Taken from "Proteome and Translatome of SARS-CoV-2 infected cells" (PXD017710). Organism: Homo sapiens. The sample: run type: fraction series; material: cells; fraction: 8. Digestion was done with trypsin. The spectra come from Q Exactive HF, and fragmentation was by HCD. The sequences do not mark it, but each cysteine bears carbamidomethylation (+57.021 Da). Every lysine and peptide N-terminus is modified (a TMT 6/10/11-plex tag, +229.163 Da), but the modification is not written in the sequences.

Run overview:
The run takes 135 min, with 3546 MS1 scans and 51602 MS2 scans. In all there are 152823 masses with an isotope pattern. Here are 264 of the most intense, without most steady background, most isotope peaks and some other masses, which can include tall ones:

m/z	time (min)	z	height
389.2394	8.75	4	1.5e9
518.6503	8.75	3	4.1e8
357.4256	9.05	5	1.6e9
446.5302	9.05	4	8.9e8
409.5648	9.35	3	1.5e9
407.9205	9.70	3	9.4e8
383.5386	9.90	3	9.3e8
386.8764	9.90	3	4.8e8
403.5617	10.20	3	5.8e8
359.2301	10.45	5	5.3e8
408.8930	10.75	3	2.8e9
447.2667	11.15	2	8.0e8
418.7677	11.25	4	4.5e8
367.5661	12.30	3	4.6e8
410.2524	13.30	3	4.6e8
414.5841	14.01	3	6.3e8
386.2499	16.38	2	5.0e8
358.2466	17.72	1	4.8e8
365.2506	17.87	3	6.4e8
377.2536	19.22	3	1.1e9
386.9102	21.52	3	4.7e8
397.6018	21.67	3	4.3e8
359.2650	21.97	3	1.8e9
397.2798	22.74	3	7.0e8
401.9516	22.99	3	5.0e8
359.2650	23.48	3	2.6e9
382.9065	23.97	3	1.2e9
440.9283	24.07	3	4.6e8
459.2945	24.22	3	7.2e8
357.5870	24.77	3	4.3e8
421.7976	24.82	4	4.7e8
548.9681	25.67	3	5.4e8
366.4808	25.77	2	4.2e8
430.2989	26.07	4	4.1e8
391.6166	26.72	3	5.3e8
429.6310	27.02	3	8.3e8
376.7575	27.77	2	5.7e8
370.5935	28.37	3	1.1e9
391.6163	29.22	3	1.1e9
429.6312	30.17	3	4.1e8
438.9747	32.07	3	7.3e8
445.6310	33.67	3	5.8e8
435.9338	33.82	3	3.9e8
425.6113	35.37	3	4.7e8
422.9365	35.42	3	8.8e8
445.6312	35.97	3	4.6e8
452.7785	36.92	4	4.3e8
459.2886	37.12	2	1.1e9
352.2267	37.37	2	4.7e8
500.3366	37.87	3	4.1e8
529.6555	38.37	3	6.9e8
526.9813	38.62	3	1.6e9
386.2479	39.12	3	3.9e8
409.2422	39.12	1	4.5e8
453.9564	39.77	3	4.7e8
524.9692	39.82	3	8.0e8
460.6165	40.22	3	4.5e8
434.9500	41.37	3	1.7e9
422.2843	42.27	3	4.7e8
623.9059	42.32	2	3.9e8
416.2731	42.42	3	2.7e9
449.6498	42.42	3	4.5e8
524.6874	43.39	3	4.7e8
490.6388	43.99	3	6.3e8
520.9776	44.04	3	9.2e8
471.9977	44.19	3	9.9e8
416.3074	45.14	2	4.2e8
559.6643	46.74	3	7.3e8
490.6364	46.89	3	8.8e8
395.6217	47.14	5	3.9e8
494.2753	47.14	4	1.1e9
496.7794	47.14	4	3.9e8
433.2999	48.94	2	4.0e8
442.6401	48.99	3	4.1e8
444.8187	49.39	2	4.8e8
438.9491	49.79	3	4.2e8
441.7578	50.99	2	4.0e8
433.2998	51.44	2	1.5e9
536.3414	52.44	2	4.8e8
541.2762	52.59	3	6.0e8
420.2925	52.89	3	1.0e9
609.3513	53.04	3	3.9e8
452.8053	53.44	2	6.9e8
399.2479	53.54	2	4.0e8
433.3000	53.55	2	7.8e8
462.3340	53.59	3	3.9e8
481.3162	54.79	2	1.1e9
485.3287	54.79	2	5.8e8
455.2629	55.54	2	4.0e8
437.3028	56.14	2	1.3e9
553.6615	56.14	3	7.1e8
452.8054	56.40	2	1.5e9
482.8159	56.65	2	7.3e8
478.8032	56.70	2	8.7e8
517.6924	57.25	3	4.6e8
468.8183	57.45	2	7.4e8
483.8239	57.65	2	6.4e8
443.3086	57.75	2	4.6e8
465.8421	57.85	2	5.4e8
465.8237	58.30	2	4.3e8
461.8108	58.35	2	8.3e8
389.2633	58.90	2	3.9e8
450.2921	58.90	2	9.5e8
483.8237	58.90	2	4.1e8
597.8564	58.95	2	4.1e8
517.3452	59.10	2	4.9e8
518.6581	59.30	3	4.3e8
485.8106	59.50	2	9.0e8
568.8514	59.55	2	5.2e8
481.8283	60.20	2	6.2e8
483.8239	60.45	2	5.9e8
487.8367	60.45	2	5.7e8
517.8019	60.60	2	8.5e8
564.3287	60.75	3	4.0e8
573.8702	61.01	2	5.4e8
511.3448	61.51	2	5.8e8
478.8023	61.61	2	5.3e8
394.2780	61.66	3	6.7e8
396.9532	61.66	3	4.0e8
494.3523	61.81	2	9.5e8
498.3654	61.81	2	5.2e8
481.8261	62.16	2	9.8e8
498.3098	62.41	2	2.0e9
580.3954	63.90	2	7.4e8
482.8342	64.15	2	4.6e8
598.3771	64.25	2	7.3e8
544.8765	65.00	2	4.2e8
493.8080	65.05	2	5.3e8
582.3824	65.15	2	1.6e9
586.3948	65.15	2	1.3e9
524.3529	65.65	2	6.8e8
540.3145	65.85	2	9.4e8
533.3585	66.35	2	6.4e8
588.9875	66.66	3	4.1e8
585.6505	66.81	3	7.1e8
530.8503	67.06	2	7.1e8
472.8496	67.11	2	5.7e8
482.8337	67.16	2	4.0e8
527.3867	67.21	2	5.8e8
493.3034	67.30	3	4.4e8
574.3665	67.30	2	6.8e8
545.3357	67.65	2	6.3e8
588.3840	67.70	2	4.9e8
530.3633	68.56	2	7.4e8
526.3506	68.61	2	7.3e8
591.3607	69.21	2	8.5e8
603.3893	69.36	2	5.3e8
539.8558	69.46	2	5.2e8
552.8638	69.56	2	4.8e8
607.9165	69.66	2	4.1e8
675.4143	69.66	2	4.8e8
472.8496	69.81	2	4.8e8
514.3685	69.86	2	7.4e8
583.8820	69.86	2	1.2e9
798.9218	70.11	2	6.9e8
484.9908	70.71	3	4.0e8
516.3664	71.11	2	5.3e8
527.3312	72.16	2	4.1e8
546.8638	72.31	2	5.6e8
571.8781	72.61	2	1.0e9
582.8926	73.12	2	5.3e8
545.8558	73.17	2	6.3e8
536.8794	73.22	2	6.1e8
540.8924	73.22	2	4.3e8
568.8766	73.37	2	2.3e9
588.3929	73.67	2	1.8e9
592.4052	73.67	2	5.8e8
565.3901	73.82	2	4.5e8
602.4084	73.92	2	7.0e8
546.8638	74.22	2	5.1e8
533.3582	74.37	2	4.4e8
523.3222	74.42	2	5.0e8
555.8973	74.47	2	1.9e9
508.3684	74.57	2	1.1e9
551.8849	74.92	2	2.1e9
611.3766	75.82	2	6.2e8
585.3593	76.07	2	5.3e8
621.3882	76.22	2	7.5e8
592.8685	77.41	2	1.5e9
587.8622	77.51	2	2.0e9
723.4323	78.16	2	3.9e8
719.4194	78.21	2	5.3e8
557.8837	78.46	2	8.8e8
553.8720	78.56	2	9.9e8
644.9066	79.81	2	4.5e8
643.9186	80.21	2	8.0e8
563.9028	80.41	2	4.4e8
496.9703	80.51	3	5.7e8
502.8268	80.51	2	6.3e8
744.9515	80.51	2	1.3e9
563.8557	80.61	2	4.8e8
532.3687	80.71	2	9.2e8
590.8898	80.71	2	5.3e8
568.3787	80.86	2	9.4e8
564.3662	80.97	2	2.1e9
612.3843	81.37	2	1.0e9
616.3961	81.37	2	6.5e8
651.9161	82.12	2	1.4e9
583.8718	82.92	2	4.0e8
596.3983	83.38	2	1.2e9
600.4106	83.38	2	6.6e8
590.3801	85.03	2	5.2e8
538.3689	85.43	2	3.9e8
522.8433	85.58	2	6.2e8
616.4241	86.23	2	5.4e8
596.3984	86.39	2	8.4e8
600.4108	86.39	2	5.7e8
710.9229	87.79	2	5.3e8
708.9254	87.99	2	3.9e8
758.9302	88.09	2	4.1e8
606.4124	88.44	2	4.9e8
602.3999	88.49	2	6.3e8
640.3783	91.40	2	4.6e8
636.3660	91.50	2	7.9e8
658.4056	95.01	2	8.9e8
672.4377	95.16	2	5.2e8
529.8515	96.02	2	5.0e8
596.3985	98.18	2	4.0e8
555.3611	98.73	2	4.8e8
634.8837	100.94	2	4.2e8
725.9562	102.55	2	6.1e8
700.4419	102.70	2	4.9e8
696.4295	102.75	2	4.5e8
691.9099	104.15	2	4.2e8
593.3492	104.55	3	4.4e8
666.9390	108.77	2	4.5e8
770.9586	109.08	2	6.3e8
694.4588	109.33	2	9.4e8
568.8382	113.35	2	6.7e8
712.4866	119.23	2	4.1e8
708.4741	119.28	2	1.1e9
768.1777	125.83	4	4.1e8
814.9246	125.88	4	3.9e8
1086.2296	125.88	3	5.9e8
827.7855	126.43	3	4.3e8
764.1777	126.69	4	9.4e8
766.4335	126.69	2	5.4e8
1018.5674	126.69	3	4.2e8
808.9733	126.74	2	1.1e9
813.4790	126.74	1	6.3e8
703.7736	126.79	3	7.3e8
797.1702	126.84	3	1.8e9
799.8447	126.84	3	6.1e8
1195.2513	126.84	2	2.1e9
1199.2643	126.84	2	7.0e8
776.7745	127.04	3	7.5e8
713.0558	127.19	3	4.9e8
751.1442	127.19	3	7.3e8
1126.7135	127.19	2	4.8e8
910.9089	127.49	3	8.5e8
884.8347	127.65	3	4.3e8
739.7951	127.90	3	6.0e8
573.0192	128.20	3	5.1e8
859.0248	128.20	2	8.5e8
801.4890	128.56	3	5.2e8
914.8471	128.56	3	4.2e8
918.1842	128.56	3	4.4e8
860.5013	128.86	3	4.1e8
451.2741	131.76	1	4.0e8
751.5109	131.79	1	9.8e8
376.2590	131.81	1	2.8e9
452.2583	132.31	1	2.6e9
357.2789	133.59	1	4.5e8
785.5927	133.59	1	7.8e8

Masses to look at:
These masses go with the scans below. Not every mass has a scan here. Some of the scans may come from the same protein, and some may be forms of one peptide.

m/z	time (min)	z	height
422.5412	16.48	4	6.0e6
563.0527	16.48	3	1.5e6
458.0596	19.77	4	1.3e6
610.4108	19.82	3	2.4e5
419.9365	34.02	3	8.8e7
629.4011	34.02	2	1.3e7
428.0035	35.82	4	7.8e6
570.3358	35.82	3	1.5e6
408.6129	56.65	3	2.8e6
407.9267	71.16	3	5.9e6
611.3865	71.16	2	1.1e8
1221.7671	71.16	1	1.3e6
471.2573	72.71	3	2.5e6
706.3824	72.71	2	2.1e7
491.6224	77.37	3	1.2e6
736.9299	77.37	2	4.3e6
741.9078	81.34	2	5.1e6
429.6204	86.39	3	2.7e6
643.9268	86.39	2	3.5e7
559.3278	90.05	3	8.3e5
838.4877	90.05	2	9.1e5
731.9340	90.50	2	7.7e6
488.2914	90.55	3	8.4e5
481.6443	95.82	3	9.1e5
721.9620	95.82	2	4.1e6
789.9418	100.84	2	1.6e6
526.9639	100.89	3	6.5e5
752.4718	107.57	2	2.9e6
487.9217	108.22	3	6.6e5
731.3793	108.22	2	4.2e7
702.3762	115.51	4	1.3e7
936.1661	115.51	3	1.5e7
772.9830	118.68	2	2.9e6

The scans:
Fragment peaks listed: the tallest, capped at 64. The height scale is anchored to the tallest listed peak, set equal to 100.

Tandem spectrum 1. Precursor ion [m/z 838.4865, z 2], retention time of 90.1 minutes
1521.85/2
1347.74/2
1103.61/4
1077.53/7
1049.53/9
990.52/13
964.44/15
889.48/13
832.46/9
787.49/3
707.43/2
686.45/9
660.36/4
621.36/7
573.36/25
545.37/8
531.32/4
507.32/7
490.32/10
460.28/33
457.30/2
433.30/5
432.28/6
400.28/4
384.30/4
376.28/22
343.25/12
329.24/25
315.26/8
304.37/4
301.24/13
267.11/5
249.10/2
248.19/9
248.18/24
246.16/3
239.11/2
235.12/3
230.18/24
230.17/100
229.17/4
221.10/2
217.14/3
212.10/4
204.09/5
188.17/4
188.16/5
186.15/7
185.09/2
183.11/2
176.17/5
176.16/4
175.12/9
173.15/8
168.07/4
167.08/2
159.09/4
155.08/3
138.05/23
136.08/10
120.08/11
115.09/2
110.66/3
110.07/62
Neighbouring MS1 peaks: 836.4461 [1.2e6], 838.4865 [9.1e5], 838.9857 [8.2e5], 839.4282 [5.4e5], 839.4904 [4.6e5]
Assigned peaks: {"y1": 376.28, "y2": 433.30, "y3": 490.32, "y4": 621.36, "y6": 832.46, "y7": 889.48, "y8": 990.52, "y9": 1103.61, "y11": 1347.74, "b1": 329.24, "b2": 460.28, "b3": 573.36, "b4": 686.45, "b5": 787.49, "a1": 301.24, "a2": 432.28, "a3": 545.37, "tag ion": 230.17}
What it could be:
#1 VMIITGPNMGGK (0.99)

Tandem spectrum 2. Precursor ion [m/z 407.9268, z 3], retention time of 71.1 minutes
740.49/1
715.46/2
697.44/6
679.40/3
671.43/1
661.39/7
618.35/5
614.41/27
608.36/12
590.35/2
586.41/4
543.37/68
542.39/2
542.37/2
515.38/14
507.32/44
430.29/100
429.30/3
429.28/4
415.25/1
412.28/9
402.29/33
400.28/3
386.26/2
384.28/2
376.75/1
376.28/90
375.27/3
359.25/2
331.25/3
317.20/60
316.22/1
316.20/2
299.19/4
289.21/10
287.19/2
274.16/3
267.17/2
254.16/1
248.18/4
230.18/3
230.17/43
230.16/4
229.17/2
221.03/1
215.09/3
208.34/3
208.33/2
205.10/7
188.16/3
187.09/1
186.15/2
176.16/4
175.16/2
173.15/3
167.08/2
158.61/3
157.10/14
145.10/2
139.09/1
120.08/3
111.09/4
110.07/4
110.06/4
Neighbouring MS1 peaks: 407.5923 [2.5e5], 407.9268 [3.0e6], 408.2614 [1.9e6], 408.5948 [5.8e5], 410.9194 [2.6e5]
Assigned peaks: {"y1": 376.28, "y2": 507.32, "y2(2+)": 254.16, "y3": 608.36, "y4": 679.40, "b1": 317.20, "b2": 430.29, "b3": 543.37, "b4": 614.41, "b5": 715.46, "y1-NH3": 359.25, "y3-H2O": 590.35, "y4-H2O": 661.39, "b2-H2O": 412.28, "b5-H2O": 697.44, "a1": 289.21, "a2": 402.29, "a3": 515.38, "a4": 586.41, "tag ion": 230.17}
What it could be:
#1 SLLATMK (0.99)

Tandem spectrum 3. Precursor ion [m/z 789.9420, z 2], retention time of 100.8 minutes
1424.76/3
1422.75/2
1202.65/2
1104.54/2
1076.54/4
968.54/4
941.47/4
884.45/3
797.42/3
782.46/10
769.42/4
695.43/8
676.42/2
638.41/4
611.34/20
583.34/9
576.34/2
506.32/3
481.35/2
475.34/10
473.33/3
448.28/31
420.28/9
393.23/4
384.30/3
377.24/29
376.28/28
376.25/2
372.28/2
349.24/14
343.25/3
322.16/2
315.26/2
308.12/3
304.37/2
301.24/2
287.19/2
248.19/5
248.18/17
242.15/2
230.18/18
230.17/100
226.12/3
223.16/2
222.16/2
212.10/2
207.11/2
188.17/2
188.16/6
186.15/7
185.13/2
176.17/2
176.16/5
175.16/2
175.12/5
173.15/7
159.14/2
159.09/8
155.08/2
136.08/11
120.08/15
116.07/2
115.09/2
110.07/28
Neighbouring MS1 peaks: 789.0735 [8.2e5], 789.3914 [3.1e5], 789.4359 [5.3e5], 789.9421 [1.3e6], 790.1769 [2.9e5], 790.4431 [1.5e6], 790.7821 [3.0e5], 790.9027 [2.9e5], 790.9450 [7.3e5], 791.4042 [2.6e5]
Assigned peaks: {"y1": 376.28, "y2": 475.34, "y3": 638.41, "y4": 695.43, "y5": 782.46, "y6": 968.54, "y8": 1202.65, "b1": 377.24, "b2": 448.28, "b3": 611.34, "b4": 797.42, "b5": 884.45, "b6": 941.47, "b7": 1104.54, "a1": 349.24, "a2": 420.28, "a3": 583.34, "a4": 769.42, "a7": 1076.54, "internal SGY": 308.12, "Imm-F": 120.08, "Imm-Y": 136.08, "Imm-W": 159.09, "tag ion": 230.17}
What it could be:
#1 FAYWSGYVK (0.99)

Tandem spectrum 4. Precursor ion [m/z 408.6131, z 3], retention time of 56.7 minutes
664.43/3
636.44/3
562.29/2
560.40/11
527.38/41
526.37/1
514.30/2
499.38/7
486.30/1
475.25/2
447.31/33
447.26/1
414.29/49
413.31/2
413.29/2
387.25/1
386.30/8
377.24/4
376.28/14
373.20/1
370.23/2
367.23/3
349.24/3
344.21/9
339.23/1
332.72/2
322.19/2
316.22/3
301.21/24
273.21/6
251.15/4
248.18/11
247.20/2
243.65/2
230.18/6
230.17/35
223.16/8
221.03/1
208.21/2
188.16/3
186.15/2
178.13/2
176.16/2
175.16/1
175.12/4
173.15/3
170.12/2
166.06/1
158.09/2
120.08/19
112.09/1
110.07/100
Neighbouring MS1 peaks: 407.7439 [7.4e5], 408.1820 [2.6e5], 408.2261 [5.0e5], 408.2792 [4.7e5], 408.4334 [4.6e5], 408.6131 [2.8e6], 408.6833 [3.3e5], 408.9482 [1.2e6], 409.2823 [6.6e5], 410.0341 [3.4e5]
Assigned peaks: {"y1": 376.28, "y2": 447.31, "y3": 560.40, "b1": 301.21, "b2": 414.29, "b3": 527.38, "b4": 664.43, "b4(2+)": 332.72, "a1": 273.21, "a2": 386.30, "a3": 499.38, "a4": 636.44, "internal LH-CO": 223.16, "internal LH": 251.15, "internal HIA": 322.19, "Imm-H": 110.07, "tag ion": 230.17}
What it could be:
#1 ALLHIAK (0.98)

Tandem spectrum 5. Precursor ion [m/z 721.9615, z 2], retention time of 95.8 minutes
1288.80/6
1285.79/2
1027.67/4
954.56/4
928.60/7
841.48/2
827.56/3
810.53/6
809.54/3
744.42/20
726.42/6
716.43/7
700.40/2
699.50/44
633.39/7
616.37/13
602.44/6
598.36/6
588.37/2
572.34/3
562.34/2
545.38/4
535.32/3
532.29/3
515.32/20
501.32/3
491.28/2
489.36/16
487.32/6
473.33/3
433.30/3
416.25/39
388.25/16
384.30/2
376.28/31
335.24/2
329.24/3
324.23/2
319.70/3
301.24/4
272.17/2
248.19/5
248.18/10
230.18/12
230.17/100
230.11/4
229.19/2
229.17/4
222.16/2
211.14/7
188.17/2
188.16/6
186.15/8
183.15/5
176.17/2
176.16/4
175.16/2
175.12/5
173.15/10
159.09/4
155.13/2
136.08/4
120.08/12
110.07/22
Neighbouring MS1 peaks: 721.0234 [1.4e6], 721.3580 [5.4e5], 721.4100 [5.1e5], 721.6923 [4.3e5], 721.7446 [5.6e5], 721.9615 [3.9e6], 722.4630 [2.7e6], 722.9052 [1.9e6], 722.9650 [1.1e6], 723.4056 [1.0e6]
Assigned peaks: {"y1": 376.28, "y2": 489.36, "y3": 602.44, "y4": 699.50, "y5": 827.56, "y6": 928.60, "y7": 1027.67, "b1": 416.25, "b2": 515.32, "b3": 616.37, "b4": 744.42, "b5": 841.48, "b6": 954.56, "y5-NH3": 810.53, "b3-H2O": 598.36, "b4-H2O": 726.42, "a1": 388.25, "a2": 487.32, "a3": 588.37, "a4": 716.43, "internal PL-CO": 183.15, "internal PL": 211.14, "internal TQ": 230.11, "internal PLL": 324.23, "Imm-W": 159.09, "tag ion": 230.17}
What it could be:
#1 WVTQPLLK (0.99)

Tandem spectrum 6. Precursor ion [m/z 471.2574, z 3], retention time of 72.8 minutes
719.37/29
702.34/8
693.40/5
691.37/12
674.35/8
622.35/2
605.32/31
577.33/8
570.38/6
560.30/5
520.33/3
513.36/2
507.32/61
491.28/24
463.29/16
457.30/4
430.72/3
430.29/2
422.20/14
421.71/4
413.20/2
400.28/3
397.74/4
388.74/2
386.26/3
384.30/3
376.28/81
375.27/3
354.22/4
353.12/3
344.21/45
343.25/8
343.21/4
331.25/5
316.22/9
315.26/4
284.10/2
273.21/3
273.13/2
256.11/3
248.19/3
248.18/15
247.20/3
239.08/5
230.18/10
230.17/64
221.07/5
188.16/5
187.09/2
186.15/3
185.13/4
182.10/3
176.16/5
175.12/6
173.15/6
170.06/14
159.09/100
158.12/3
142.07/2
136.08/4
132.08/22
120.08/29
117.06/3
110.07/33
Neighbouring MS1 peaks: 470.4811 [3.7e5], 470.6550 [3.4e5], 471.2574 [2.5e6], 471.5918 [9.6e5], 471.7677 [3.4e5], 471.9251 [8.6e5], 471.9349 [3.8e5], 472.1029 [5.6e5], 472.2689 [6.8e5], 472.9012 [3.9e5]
Assigned peaks: {"y1": 376.28, "y2": 507.32, "y3": 693.40, "b1": 344.21, "b2": 491.28, "b3": 605.32, "b4": 719.37, "b4-NH3": 702.34, "a1": 316.22, "a2": 463.29, "a3": 577.33, "a4": 691.37, "Imm-F": 120.08, "Imm-W": 159.09, "tag ion": 230.17}
What it could be:
#1 NFNNWMK (0.98)

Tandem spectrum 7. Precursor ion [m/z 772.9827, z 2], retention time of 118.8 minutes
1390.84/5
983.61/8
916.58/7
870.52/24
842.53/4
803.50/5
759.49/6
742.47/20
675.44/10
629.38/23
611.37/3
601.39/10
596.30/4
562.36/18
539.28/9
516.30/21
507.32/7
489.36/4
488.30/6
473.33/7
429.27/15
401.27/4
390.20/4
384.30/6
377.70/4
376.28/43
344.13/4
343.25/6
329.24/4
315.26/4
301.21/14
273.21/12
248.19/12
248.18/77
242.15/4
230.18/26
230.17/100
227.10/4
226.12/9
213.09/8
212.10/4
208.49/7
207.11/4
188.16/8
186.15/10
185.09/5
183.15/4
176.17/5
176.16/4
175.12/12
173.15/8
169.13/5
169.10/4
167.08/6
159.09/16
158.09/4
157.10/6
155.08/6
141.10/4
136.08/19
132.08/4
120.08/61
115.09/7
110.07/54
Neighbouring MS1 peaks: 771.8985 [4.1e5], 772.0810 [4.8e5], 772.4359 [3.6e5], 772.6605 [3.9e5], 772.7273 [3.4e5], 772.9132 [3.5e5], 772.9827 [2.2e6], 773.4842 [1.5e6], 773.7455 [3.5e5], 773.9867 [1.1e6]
Assigned peaks: {"y1": 376.28, "y2": 562.36, "y3": 675.44, "y4": 803.50, "y5": 916.58, "b1": 301.21, "b2": 429.27, "b3": 516.30, "b4": 629.38, "b5": 742.47, "b6": 870.52, "b7": 983.61, "b4-H2O": 611.37, "a1": 273.21, "a2": 401.27, "a3": 488.30, "a4": 601.39, "a6": 842.53, "Imm-W": 159.09, "tag ion": 230.17}
What it could be:
#1 AQSLLQLWK (0.99)

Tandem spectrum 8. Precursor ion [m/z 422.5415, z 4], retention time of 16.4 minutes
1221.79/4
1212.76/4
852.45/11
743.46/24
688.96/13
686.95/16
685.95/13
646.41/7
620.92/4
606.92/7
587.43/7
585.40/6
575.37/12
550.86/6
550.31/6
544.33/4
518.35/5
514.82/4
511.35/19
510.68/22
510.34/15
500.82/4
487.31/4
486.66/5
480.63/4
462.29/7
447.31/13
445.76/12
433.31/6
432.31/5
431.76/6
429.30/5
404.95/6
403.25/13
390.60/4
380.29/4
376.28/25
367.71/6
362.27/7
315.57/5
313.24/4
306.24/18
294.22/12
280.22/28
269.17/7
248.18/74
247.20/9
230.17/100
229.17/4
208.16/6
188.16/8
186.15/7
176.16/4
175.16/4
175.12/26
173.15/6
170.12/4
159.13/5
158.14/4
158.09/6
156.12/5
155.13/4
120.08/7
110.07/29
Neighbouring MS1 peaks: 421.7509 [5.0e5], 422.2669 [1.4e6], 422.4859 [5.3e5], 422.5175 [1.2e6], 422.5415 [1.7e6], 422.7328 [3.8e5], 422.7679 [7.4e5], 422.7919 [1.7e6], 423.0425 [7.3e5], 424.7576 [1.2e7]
Assigned peaks: {"y1": 376.28, "y2": 447.31, "y3": 518.35, "y4": 575.37, "y5": 646.41, "y6": 743.46, "y7(2+)": 550.86, "b1": 587.43, "b1(2+)": 294.22, "b2(3+)": 315.57, "b5(2+)": 585.40, "b5(3+)": 390.60, "b6(2+)": 620.92, "y2-H2O": 429.30, "tag ion": 230.17}
What it could be:
#1 KKPAGAAK (0.99)

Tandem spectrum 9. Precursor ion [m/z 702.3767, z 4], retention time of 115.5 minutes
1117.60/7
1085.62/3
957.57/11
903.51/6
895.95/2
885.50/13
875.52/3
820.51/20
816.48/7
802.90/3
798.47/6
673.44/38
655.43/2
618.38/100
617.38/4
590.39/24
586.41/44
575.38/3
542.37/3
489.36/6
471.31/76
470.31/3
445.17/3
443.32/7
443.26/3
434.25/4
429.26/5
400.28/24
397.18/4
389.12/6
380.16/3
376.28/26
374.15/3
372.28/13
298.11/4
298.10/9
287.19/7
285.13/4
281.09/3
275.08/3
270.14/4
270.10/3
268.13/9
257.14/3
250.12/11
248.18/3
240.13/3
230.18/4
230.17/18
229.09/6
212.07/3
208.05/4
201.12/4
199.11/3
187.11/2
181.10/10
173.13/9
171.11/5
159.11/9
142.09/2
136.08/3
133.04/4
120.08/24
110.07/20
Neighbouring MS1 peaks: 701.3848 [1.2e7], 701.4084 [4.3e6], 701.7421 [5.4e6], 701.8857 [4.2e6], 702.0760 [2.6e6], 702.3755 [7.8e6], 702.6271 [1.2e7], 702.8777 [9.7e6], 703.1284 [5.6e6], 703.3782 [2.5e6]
Assigned peaks: {"y1": 376.28, "y2": 489.36, "y3": 586.41, "y4": 673.44, "y5": 820.51, "y6": 957.57, "y7": 1117.60, "y11(2+)": 802.90, "y13(2+)": 895.95, "b1": 287.19, "b2": 400.28, "b3": 471.31, "b4": 618.38, "b6": 816.48, "b7": 903.51, "y4-H2O": 655.43, "b6-H2O": 798.47, "b7-H2O": 885.50, "b9-H2O": 1085.62, "a2": 372.28, "a3": 443.32, "a4": 590.39, "a7": 875.52, "internal SV-CO": 159.11, "internal PT-CO": 171.11, "internal SI-CO": 173.13, "internal PT-H2O": 181.10, "internal SV": 187.11, "internal PT": 199.11, "internal SI": 201.12, "internal NN": 229.09, "internal HF-CO": 257.14, "internal CH-CO": 270.10, "internal NC": 275.08, "internal HF": 285.13, "internal CH": 298.10, "internal NCV": 374.15, "internal NNC": 389.12, "internal CHF": 445.17, "Imm-H": 110.07, "Imm-F": 120.08, "Imm-C(cam)": 133.04, "tag ion": 230.17}
What it could be:
#1 GIAFPTSISVNNCVCHFSPLK (0.99)

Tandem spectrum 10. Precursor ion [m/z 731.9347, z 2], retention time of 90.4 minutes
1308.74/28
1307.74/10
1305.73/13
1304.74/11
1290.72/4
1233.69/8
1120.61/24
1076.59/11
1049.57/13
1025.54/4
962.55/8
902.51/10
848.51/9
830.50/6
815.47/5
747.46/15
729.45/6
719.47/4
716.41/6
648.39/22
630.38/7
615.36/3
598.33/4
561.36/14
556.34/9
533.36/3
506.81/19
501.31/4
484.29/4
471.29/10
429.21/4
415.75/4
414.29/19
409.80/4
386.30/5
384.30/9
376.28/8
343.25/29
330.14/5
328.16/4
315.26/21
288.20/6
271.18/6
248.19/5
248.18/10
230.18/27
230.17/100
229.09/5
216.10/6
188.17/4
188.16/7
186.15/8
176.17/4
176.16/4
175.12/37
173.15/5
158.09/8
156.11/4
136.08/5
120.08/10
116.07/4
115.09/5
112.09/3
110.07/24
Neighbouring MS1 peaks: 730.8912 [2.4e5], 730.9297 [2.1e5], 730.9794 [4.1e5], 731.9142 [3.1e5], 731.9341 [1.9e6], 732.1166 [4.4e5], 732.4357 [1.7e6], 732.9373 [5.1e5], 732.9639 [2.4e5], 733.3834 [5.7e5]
Assigned peaks: {"y1": 175.12, "y2": 288.20, "y4": 501.31, "y5": 615.36, "y6": 716.41, "y7": 815.47, "y8": 902.51, "y9": 1049.57, "y10": 1120.61, "b1": 343.25, "b2": 414.29, "b3": 561.36, "b4": 648.39, "b5": 747.46, "b6": 848.51, "b7": 962.55, "b8": 1076.59, "y1-NH3": 158.09, "y2-NH3": 271.18, "y4-NH3": 484.29, "y5-NH3": 598.33, "b4-H2O": 630.38, "b5-H2O": 729.45, "b6-H2O": 830.50, "a1": 315.26, "a2": 386.30, "a3": 533.36, "a5": 719.47, "internal TN": 216.10, "internal NN": 229.09, "internal NNV": 328.16, "internal TNN": 330.14, "internal VTNN": 429.21, "Imm-R-NH3": 112.09, "Imm-F": 120.08, "tag ion": 230.17}
What it could be:
#1 LAFSVTNNVIR (0.99)

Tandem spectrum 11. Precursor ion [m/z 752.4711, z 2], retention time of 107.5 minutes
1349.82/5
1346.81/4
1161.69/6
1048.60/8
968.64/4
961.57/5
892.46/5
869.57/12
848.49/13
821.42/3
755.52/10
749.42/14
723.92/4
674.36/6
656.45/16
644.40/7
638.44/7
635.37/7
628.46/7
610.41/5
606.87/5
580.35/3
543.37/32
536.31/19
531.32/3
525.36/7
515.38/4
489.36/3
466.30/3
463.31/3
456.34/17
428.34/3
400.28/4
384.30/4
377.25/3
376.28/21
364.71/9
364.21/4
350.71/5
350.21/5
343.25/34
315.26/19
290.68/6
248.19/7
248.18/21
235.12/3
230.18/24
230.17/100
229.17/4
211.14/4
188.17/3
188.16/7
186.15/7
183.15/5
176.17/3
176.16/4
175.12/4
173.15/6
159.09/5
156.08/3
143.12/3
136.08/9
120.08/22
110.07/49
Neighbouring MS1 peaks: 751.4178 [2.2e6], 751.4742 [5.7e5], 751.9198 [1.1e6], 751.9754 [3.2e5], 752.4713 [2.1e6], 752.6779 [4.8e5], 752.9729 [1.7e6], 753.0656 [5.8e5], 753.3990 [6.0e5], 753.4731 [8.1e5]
Assigned peaks: {"y1": 376.28, "y2": 536.31, "y3": 635.37, "y4": 749.42, "y5": 848.49, "y6": 961.57, "y7": 1048.60, "y8": 1161.69, "b1": 343.25, "b2": 456.34, "b3": 543.37, "b4": 656.45, "b5": 755.52, "b6": 869.57, "b7": 968.64, "b3-H2O": 525.36, "b4-H2O": 638.44, "a1": 315.26, "a2": 428.34, "a3": 515.38, "a4": 628.46, "tag ion": 230.17}
What it could be:
#1 LLSIVNVCK (0.99)

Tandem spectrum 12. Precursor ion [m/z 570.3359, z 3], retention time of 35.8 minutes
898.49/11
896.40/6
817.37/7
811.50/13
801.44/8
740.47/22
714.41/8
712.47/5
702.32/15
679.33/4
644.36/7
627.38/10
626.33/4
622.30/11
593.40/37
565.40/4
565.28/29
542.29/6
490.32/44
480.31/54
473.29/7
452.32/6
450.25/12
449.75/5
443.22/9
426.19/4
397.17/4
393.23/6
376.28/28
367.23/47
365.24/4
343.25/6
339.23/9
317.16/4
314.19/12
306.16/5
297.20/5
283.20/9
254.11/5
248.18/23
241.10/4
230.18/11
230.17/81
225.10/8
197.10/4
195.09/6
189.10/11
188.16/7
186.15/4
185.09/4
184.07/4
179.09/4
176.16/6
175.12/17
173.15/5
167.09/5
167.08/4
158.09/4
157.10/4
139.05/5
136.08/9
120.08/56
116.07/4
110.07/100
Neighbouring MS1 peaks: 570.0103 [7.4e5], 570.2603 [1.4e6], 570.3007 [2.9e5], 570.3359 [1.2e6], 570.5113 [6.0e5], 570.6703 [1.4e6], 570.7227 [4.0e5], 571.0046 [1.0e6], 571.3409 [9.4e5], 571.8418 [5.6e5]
Assigned peaks: {"y1": 376.28, "y2": 490.32, "y3": 627.38, "y3(2+)": 314.19, "y4": 714.41, "y5": 801.44, "y6": 898.49, "y6(2+)": 449.75, "b1": 367.23, "b2": 480.31, "b3": 593.40, "b3(2+)": 297.20, "b4": 740.47, "b5": 811.50, "y2-NH3": 473.29, "a1": 339.23, "a2": 452.32, "a3": 565.40, "a4": 712.47, "internal PS-CO": 157.10, "internal PS-H2O": 167.08, "internal PS": 185.09, "internal SH-CO": 197.10, "internal SH": 225.10, "Imm-H": 110.07, "Imm-F": 120.08, "tag ion": 230.17}
What it could be:
#1 HIIFAPSSHNK (0.99)

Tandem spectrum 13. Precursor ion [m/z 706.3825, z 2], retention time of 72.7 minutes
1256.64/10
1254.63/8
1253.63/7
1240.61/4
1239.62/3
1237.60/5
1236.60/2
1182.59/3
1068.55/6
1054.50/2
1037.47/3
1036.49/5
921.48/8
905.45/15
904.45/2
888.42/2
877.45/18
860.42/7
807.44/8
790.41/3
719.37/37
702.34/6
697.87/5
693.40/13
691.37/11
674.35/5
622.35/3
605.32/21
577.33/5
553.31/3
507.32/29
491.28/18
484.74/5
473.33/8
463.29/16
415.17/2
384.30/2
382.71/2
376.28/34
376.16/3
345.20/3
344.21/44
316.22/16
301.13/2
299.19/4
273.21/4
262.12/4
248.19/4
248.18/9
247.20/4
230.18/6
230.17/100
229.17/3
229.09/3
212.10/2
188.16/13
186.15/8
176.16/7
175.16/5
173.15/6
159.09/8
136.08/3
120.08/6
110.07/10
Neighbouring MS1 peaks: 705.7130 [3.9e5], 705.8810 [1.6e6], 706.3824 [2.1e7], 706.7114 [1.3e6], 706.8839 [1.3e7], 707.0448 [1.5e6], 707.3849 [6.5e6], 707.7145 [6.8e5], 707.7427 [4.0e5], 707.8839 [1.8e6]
The same neutral mass as scan 6, in a different charge state and at about the same time. Shared peaks include that scan's b1, b2, b3, b4, y1, y2 and y3.
Assigned peaks: {"y1": 376.28, "y2": 507.32, "y3": 693.40, "y4": 807.44, "y5": 921.48, "y6": 1068.55, "b1": 344.21, "b2": 491.28, "b3": 605.32, "b4": 719.37, "b5": 905.45, "b6": 1036.49, "y4-NH3": 790.41, "y5-NH3": 904.45, "b4-NH3": 702.34, "b5-NH3": 888.42, "a1": 316.22, "a2": 463.29, "a3": 577.33, "a4": 691.37, "a5": 877.45, "precursor-NH3(2+)": 697.87, "internal NN": 229.09, "internal FN": 262.12, "internal NW": 301.13, "internal FNN": 376.16, "internal NNW": 415.17, "Imm-F": 120.08, "Imm-W": 159.09, "tag ion": 230.17}
What it could be:
#1 NFNNWMK (0.99)

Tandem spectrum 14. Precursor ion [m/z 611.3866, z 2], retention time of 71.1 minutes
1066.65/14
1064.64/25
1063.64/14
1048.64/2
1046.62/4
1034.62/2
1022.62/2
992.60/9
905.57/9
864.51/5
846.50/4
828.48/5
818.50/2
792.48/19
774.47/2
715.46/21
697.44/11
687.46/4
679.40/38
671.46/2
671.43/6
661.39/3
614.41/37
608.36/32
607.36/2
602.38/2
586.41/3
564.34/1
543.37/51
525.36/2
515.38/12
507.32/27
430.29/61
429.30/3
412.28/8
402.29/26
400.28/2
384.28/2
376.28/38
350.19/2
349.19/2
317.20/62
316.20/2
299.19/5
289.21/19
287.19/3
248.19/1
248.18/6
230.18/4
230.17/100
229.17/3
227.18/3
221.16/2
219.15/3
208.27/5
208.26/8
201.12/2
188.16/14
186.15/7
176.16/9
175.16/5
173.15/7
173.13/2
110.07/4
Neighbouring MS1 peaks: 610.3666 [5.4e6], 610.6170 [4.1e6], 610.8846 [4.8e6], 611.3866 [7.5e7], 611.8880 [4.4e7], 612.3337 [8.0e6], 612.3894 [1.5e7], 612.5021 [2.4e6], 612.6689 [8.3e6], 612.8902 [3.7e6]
Same neutral mass as scan 2, at another charge and at about the same time. Shared peaks include scan 2's b2, b3, b4, b5, y1, y2, y3 and y4.
Assigned peaks: {"y1": 376.28, "y2": 507.32, "y3": 608.36, "y4": 679.40, "y5": 792.48, "y6": 905.57, "b1": 317.20, "b2": 430.29, "b3": 543.37, "b4": 614.41, "b5": 715.46, "b6": 846.50, "y4-H2O": 661.39, "y5-H2O": 774.47, "b2-H2O": 412.28, "b3-H2O": 525.36, "b5-H2O": 697.44, "b6-H2O": 828.48, "a1": 289.21, "a2": 402.29, "a3": 515.38, "a4": 586.41, "a5": 687.46, "a6": 818.50, "precursor-H2O(2+)": 602.38, "internal LL": 227.18, "tag ion": 230.17}
What it could be:
#1 SLLATMK (0.99)

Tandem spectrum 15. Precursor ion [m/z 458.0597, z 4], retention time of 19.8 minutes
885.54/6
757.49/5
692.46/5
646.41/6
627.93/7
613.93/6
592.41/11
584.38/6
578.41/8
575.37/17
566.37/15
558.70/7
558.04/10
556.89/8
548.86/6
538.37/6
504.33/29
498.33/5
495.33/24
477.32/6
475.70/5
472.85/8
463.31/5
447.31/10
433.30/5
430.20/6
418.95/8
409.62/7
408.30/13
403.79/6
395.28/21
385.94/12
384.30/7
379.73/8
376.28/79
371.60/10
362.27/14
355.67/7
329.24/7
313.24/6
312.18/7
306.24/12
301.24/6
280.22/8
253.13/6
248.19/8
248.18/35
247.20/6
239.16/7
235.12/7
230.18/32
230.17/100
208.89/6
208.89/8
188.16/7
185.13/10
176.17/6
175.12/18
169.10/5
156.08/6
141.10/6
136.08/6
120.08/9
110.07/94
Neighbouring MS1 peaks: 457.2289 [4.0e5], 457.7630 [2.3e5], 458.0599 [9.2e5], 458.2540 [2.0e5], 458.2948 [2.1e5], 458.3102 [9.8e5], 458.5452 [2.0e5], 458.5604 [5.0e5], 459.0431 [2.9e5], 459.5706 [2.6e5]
Assigned peaks: {"y1": 376.28, "y2": 447.31, "y3": 504.33, "y4": 575.37, "y5": 646.41, "y8": 885.54, "b2(2+)": 472.85, "b4(2+)": 556.89, "b4(3+)": 371.60, "b5(2+)": 592.41, "b5(3+)": 395.28, "b6(2+)": 627.93, "b6(3+)": 418.95, "tag ion": 230.17}
What it could be:
#1 KKPAAAAGAK (0.99)

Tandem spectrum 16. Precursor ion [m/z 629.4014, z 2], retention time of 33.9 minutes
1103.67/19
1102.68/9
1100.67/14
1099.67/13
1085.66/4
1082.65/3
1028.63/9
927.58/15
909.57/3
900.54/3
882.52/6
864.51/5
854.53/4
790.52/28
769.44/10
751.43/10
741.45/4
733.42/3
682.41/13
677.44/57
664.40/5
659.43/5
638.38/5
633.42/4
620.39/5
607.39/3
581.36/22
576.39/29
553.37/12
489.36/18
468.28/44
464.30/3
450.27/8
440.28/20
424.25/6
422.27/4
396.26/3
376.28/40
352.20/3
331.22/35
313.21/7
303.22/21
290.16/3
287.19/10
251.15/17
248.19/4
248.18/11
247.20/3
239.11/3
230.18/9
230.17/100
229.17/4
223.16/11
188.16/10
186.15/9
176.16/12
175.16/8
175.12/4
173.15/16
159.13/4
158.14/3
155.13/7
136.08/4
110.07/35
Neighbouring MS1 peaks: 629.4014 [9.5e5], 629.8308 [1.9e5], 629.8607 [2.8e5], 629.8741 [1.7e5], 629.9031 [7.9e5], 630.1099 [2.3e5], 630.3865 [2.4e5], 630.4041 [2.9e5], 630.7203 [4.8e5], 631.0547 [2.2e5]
Assigned peaks: {"y1": 376.28, "y2": 489.36, "y3": 576.39, "y4": 677.44, "y5": 790.52, "y6": 927.58, "y6(2+)": 464.30, "b1": 331.22, "b2": 468.28, "b3": 581.36, "b4": 682.41, "b5": 769.44, "b6": 882.52, "y4-H2O": 659.43, "y6-H2O": 909.57, "b2-H2O": 450.27, "b4-H2O": 664.40, "b5-H2O": 751.43, "b6-H2O": 864.51, "a1": 303.22, "a2": 440.28, "a3": 553.37, "a5": 741.45, "a6": 854.53, "precursor-H2O(2+)": 620.39, "internal HL-CO": 223.16, "internal HL": 251.15, "internal HLT": 352.20, "Imm-H": 110.07, "tag ion": 230.17}
What it could be:
#1 THLTSLK (0.99)

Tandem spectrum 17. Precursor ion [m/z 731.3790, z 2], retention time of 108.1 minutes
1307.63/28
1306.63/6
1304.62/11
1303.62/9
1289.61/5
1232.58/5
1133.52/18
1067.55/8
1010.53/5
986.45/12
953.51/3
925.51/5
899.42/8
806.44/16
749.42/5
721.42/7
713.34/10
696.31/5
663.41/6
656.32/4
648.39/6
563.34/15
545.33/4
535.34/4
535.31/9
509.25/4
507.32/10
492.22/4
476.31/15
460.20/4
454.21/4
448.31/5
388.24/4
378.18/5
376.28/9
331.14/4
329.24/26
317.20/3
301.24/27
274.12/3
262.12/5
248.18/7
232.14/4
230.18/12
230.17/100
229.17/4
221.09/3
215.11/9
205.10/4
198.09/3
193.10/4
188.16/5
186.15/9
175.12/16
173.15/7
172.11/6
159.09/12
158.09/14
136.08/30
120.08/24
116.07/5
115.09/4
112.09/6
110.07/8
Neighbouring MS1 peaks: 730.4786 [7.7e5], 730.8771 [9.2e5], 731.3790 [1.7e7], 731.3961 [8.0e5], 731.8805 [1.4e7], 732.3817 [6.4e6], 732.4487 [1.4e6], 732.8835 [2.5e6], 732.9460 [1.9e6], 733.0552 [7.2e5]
Assigned peaks: {"y1": 175.12, "y2": 232.14, "y5": 509.25, "y6": 656.32, "y7": 713.34, "y8": 899.42, "y9": 986.45, "y10": 1133.52, "b1": 329.24, "b2": 476.31, "b3": 563.34, "b4": 749.42, "b5": 806.44, "b6": 953.51, "b7": 1010.53, "b8": 1067.55, "y1-NH3": 158.09, "y2-NH3": 215.11, "y3-NH3": 378.18, "y5-NH3": 492.22, "y7-NH3": 696.31, "b3-H2O": 545.33, "a1": 301.24, "a2": 448.31, "a3": 535.34, "a4": 721.42, "a6": 925.51, "internal GY-CO": 193.10, "internal GF": 205.10, "internal GY": 221.09, "internal GFG": 262.12, "internal SW": 274.12, "internal SWG": 331.14, "Imm-R-NH3": 112.09, "Imm-F": 120.08, "Imm-Y": 136.08, "Imm-W": 159.09, "tag ion": 230.17}
What it could be:
#1 VFSWGFGGYGR (0.99)

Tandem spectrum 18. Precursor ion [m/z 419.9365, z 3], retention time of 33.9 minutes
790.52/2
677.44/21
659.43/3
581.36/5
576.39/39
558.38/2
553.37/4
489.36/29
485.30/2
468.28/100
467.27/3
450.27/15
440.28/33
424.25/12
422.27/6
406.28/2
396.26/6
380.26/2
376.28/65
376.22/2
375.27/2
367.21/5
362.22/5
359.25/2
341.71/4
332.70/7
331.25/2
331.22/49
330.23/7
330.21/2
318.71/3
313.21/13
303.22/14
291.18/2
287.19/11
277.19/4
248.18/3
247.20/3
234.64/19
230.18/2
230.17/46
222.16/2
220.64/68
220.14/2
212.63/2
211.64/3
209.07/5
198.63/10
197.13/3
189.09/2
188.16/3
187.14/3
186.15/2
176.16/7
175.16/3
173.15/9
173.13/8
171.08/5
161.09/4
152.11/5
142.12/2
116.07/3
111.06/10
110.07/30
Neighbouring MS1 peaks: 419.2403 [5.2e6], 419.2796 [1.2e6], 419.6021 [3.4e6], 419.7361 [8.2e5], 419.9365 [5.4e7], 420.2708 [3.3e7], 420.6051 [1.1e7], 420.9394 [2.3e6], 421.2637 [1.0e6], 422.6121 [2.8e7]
Same neutral mass as scan 16, at another charge and at about the same time. Shared peaks include that scan's b1, b2, b3, y1, y2, y3, y4 and y5.
Assigned peaks: {"y1": 376.28, "y2": 489.36, "y3": 576.39, "y4": 677.44, "y5": 790.52, "b1": 331.22, "b2": 468.28, "b2(2+)": 234.64, "b3": 581.36, "b3(2+)": 291.18, "b4(2+)": 341.71, "y1-NH3": 359.25, "y3-H2O": 558.38, "y4-H2O": 659.43, "y4-H2O(2+)": 330.21, "b2-H2O": 450.27, "b4-H2O(2+)": 332.70, "b5-H2O(2+)": 376.22, "a1": 303.22, "a2": 440.28, "a3": 553.37, "internal TS-CO": 161.09, "internal TS-H2O": 171.08, "internal TS": 189.09, "Imm-H": 110.07, "tag ion": 230.17}
What it could be:
#1 THLTSLK (0.99)

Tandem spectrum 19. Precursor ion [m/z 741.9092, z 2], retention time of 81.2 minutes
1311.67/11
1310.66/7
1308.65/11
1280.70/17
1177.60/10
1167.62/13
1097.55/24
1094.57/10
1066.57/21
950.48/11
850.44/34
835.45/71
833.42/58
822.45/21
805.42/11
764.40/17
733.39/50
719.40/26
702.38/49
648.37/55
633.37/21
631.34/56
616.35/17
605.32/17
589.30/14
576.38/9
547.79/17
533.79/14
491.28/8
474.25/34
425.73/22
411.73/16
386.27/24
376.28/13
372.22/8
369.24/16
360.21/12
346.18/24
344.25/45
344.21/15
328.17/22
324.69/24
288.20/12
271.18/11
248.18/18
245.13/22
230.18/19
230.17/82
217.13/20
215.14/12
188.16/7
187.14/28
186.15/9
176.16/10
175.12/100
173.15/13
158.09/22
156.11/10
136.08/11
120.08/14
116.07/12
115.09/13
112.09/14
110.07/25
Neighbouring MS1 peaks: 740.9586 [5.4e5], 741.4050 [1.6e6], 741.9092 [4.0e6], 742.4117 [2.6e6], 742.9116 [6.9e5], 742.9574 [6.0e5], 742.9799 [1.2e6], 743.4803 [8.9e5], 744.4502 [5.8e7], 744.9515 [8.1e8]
Assigned peaks: {"y1": 175.12, "y2": 288.20, "y5": 633.37, "y7": 835.45, "y8": 950.48, "y9": 1097.55, "b1": 386.27, "b3": 648.37, "b4": 719.40, "b5": 850.44, "b5(2+)": 425.73, "b6(2+)": 474.25, "b7": 1094.57, "b7(2+)": 547.79, "y1-NH3": 158.09, "y2-NH3": 271.18, "y3-NH3": 372.22, "y5-NH3": 616.35, "b3-NH3": 631.34, "b4-NH3": 702.38, "b5-NH3": 833.42, "b8-H2O": 1177.60, "b8-H2O(2+)": 589.30, "a5": 822.45, "a7": 1066.57, "precursor-NH3(2+)": 733.39, "internal TL-CO": 187.14, "internal TL": 215.14, "internal PF-CO": 217.13, "internal PF": 245.13, "internal PFT-H2O": 328.17, "internal PFT": 346.18, "Imm-R-NH3": 112.09, "Imm-F": 120.08, "tag ion": 230.17}
What it could be:
#1 RFDAMPFTLR (0.99)

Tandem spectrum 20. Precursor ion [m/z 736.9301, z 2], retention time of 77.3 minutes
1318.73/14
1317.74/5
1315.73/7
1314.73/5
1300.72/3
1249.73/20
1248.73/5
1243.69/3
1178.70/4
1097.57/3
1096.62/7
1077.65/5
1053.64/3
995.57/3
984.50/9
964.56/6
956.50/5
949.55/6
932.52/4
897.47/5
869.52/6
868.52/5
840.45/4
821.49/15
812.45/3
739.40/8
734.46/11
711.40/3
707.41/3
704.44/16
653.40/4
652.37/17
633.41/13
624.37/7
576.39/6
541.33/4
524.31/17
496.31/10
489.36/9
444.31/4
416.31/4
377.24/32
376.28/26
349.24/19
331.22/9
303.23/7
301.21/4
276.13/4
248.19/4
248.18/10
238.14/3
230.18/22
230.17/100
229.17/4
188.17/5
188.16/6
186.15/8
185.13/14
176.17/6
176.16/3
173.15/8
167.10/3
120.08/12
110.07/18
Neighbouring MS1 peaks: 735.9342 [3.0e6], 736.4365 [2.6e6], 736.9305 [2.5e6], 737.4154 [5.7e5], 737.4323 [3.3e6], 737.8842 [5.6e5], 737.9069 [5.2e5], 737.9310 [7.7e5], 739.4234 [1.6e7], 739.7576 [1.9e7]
Assigned peaks: {"y1": 376.28, "y2": 489.36, "y3": 576.39, "y4": 633.41, "y5": 734.46, "y6": 821.49, "y7": 949.55, "y8": 1096.62, "b1": 377.24, "b2": 524.31, "b3": 652.37, "b4": 739.40, "b5": 840.45, "b6": 897.47, "b7": 984.50, "b8": 1097.57, "y7-NH3": 932.52, "a1": 349.24, "a2": 496.31, "a3": 624.37, "a4": 711.40, "a5": 812.45, "a7": 956.50, "Imm-F": 120.08, "tag ion": 230.17}
What it could be:
#1 FFQSTGSLK (0.99)

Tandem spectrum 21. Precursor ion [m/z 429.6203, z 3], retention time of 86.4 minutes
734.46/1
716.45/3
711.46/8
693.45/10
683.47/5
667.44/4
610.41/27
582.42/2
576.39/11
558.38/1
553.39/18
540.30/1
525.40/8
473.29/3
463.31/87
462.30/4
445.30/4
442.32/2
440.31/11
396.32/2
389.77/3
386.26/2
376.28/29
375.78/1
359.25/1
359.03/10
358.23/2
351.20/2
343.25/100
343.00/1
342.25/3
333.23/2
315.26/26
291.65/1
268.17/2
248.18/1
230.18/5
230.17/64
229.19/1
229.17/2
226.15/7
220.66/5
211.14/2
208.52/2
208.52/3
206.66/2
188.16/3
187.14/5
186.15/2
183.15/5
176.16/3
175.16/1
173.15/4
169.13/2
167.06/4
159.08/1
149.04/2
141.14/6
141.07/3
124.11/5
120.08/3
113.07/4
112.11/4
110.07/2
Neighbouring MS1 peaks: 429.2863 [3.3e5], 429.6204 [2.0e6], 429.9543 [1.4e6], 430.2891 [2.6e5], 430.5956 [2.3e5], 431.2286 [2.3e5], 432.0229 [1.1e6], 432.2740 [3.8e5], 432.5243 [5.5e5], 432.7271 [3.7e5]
Assigned peaks: {"y1": 376.28, "y2": 463.31, "y3": 576.39, "y5": 734.46, "b1": 343.25, "b2": 440.31, "b3": 553.39, "b4": 610.41, "b5": 711.46, "y1-NH3": 359.25, "y2-H2O": 445.30, "y3-H2O": 558.38, "y5-H2O": 716.45, "b5-H2O": 693.45, "a1": 315.26, "a3": 525.40, "a4": 582.42, "a5": 683.47, "internal GT-H2O": 141.07, "internal GT": 159.08, "internal PL-CO": 183.15, "internal PL": 211.14, "internal PLG": 268.17, "tag ion": 230.17}
What it could be:
#1 LPLGTLSK (0.99)

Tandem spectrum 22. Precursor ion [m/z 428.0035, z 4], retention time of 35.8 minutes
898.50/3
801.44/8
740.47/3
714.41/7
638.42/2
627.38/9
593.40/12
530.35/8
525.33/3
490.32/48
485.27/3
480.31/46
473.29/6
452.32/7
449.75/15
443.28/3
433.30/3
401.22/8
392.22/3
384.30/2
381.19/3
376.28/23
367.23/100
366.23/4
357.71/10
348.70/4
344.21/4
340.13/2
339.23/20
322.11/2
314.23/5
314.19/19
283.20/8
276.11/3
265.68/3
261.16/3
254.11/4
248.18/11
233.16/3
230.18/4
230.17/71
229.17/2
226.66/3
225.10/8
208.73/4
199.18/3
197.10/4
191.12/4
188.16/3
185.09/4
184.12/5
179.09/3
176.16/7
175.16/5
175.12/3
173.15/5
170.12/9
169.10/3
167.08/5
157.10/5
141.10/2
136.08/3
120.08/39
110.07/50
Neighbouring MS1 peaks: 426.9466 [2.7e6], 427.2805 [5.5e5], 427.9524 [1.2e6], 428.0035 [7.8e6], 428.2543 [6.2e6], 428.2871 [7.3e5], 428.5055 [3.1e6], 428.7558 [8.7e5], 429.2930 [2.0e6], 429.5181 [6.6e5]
Same neutral mass as scan 12, in a different charge state and at about the same time. Recurring here: scan 12's y1, y2, y3, y3(2+), y4, y5, y6 and y6(2+).
Assigned peaks: {"y1": 376.28, "y2": 490.32, "y3": 627.38, "y3(2+)": 314.19, "y4": 714.41, "y4(2+)": 357.71, "y5": 801.44, "y5(2+)": 401.22, "y6": 898.50, "y6(2+)": 449.75, "y7(2+)": 485.27, "b1": 367.23, "b1(2+)": 184.12, "b2": 480.31, "b3": 593.40, "b4": 740.47, "y2-NH3": 473.29, "y4-H2O(2+)": 348.70, "y5-H2O(2+)": 392.22, "a1": 339.23, "a2": 452.32, "internal AP-CO": 141.10, "internal PS-CO": 157.10, "internal PS-H2O": 167.08, "internal AP": 169.10, "internal PS": 185.09, "internal SH-CO": 197.10, "internal SH": 225.10, "internal IF-CO": 233.16, "internal IF": 261.16, "Imm-H": 110.07, "Imm-F": 120.08, "tag ion": 230.17}
What it could be:
#1 HIIFAPSSHNK (0.99)

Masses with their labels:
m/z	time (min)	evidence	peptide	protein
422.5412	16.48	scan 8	KKPAGAAK	H1-4
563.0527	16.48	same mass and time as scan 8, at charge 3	KKPAGAAK	H1-4
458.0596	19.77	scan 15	KKPAAAAGAK	H1-4
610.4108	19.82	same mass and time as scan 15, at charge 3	KKPAAAAGAK	H1-4
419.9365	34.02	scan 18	THLTSLK	TSN
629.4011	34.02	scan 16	THLTSLK	TSN
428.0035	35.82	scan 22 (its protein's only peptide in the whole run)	HIIFAPSSHNK	NAALAD2 (rests on one peptide)
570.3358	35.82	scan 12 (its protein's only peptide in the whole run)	HIIFAPSSHNK	NAALAD2 (rests on one peptide)
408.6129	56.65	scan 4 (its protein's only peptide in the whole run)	ALLHIAK	MED24 (rests on one peptide)
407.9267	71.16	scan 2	SLLATMK	DSP
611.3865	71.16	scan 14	SLLATMK	DSP
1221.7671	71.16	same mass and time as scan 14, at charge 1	SLLATMK	DSP
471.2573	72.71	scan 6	NFNNWMK	RNMT
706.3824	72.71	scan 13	NFNNWMK	RNMT
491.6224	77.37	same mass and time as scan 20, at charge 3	FFQSTGSLK	MSH3
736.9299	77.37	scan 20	FFQSTGSLK	MSH3
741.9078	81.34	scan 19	RFDAMPFTLR	PA2G4
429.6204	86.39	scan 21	LPLGTLSK	RNMT
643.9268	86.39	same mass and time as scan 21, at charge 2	LPLGTLSK	RNMT
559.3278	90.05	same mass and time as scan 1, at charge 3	VMIITGPNMGGK	MSH3
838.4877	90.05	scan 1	VMIITGPNMGGK	MSH3
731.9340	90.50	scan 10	LAFSVTNNVIR	NUP188
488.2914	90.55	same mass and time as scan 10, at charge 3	LAFSVTNNVIR	NUP188
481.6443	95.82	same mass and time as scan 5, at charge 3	WVTQPLLK	MSH3
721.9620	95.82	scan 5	WVTQPLLK	MSH3
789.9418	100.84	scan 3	FAYWSGYVK	NUP188
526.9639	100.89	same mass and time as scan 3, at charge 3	FAYWSGYVK	NUP188
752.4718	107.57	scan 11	LLSIVNVCK	EXOC1
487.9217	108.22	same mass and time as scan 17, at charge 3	VFSWGFGGYGR	RCC2
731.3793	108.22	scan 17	VFSWGFGGYGR	RCC2
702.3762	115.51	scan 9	GIAFPTSISVNNCVCHFSPLK	PA2G4
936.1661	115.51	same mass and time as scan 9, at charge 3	GIAFPTSISVNNCVCHFSPLK	PA2G4
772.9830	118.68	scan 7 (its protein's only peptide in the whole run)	AQSLLQLWK	SYNE2 (rests on one peptide)

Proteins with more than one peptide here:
- Scans 1, 5 and 20: 3 peptides of DNA mismatch repair protein Msh3 (MSH3, P20585). These scans cover residues 27-35, 579-586 and 891-902 of its 1137 residues.
- Scans 3 and 10: 2 peptides of Nucleoporin NUP188 (NUP188, Q5SRE5). These scans cover residues 816-826 and 1072-1080 of its 1749 residues.
- Scans 6, 13 and 21: 2 peptides of mRNA cap guanine-N(7) methyltransferase (RNMT, O43148). These scans cover residues 174-180 and 451-458 of its 476 residues.
- Scans 8 and 15: 2 peptides of Histone H1.4 (H1-4, P10412). These scans cover residues 129-136 and 159-168 of its 219 residues.
- Scans 9 and 19: 2 peptides of Proliferation-associated protein 2G4 (PA2G4, Q9UQ80). These scans cover residues 73-93 and 272-281 of its 394 residues.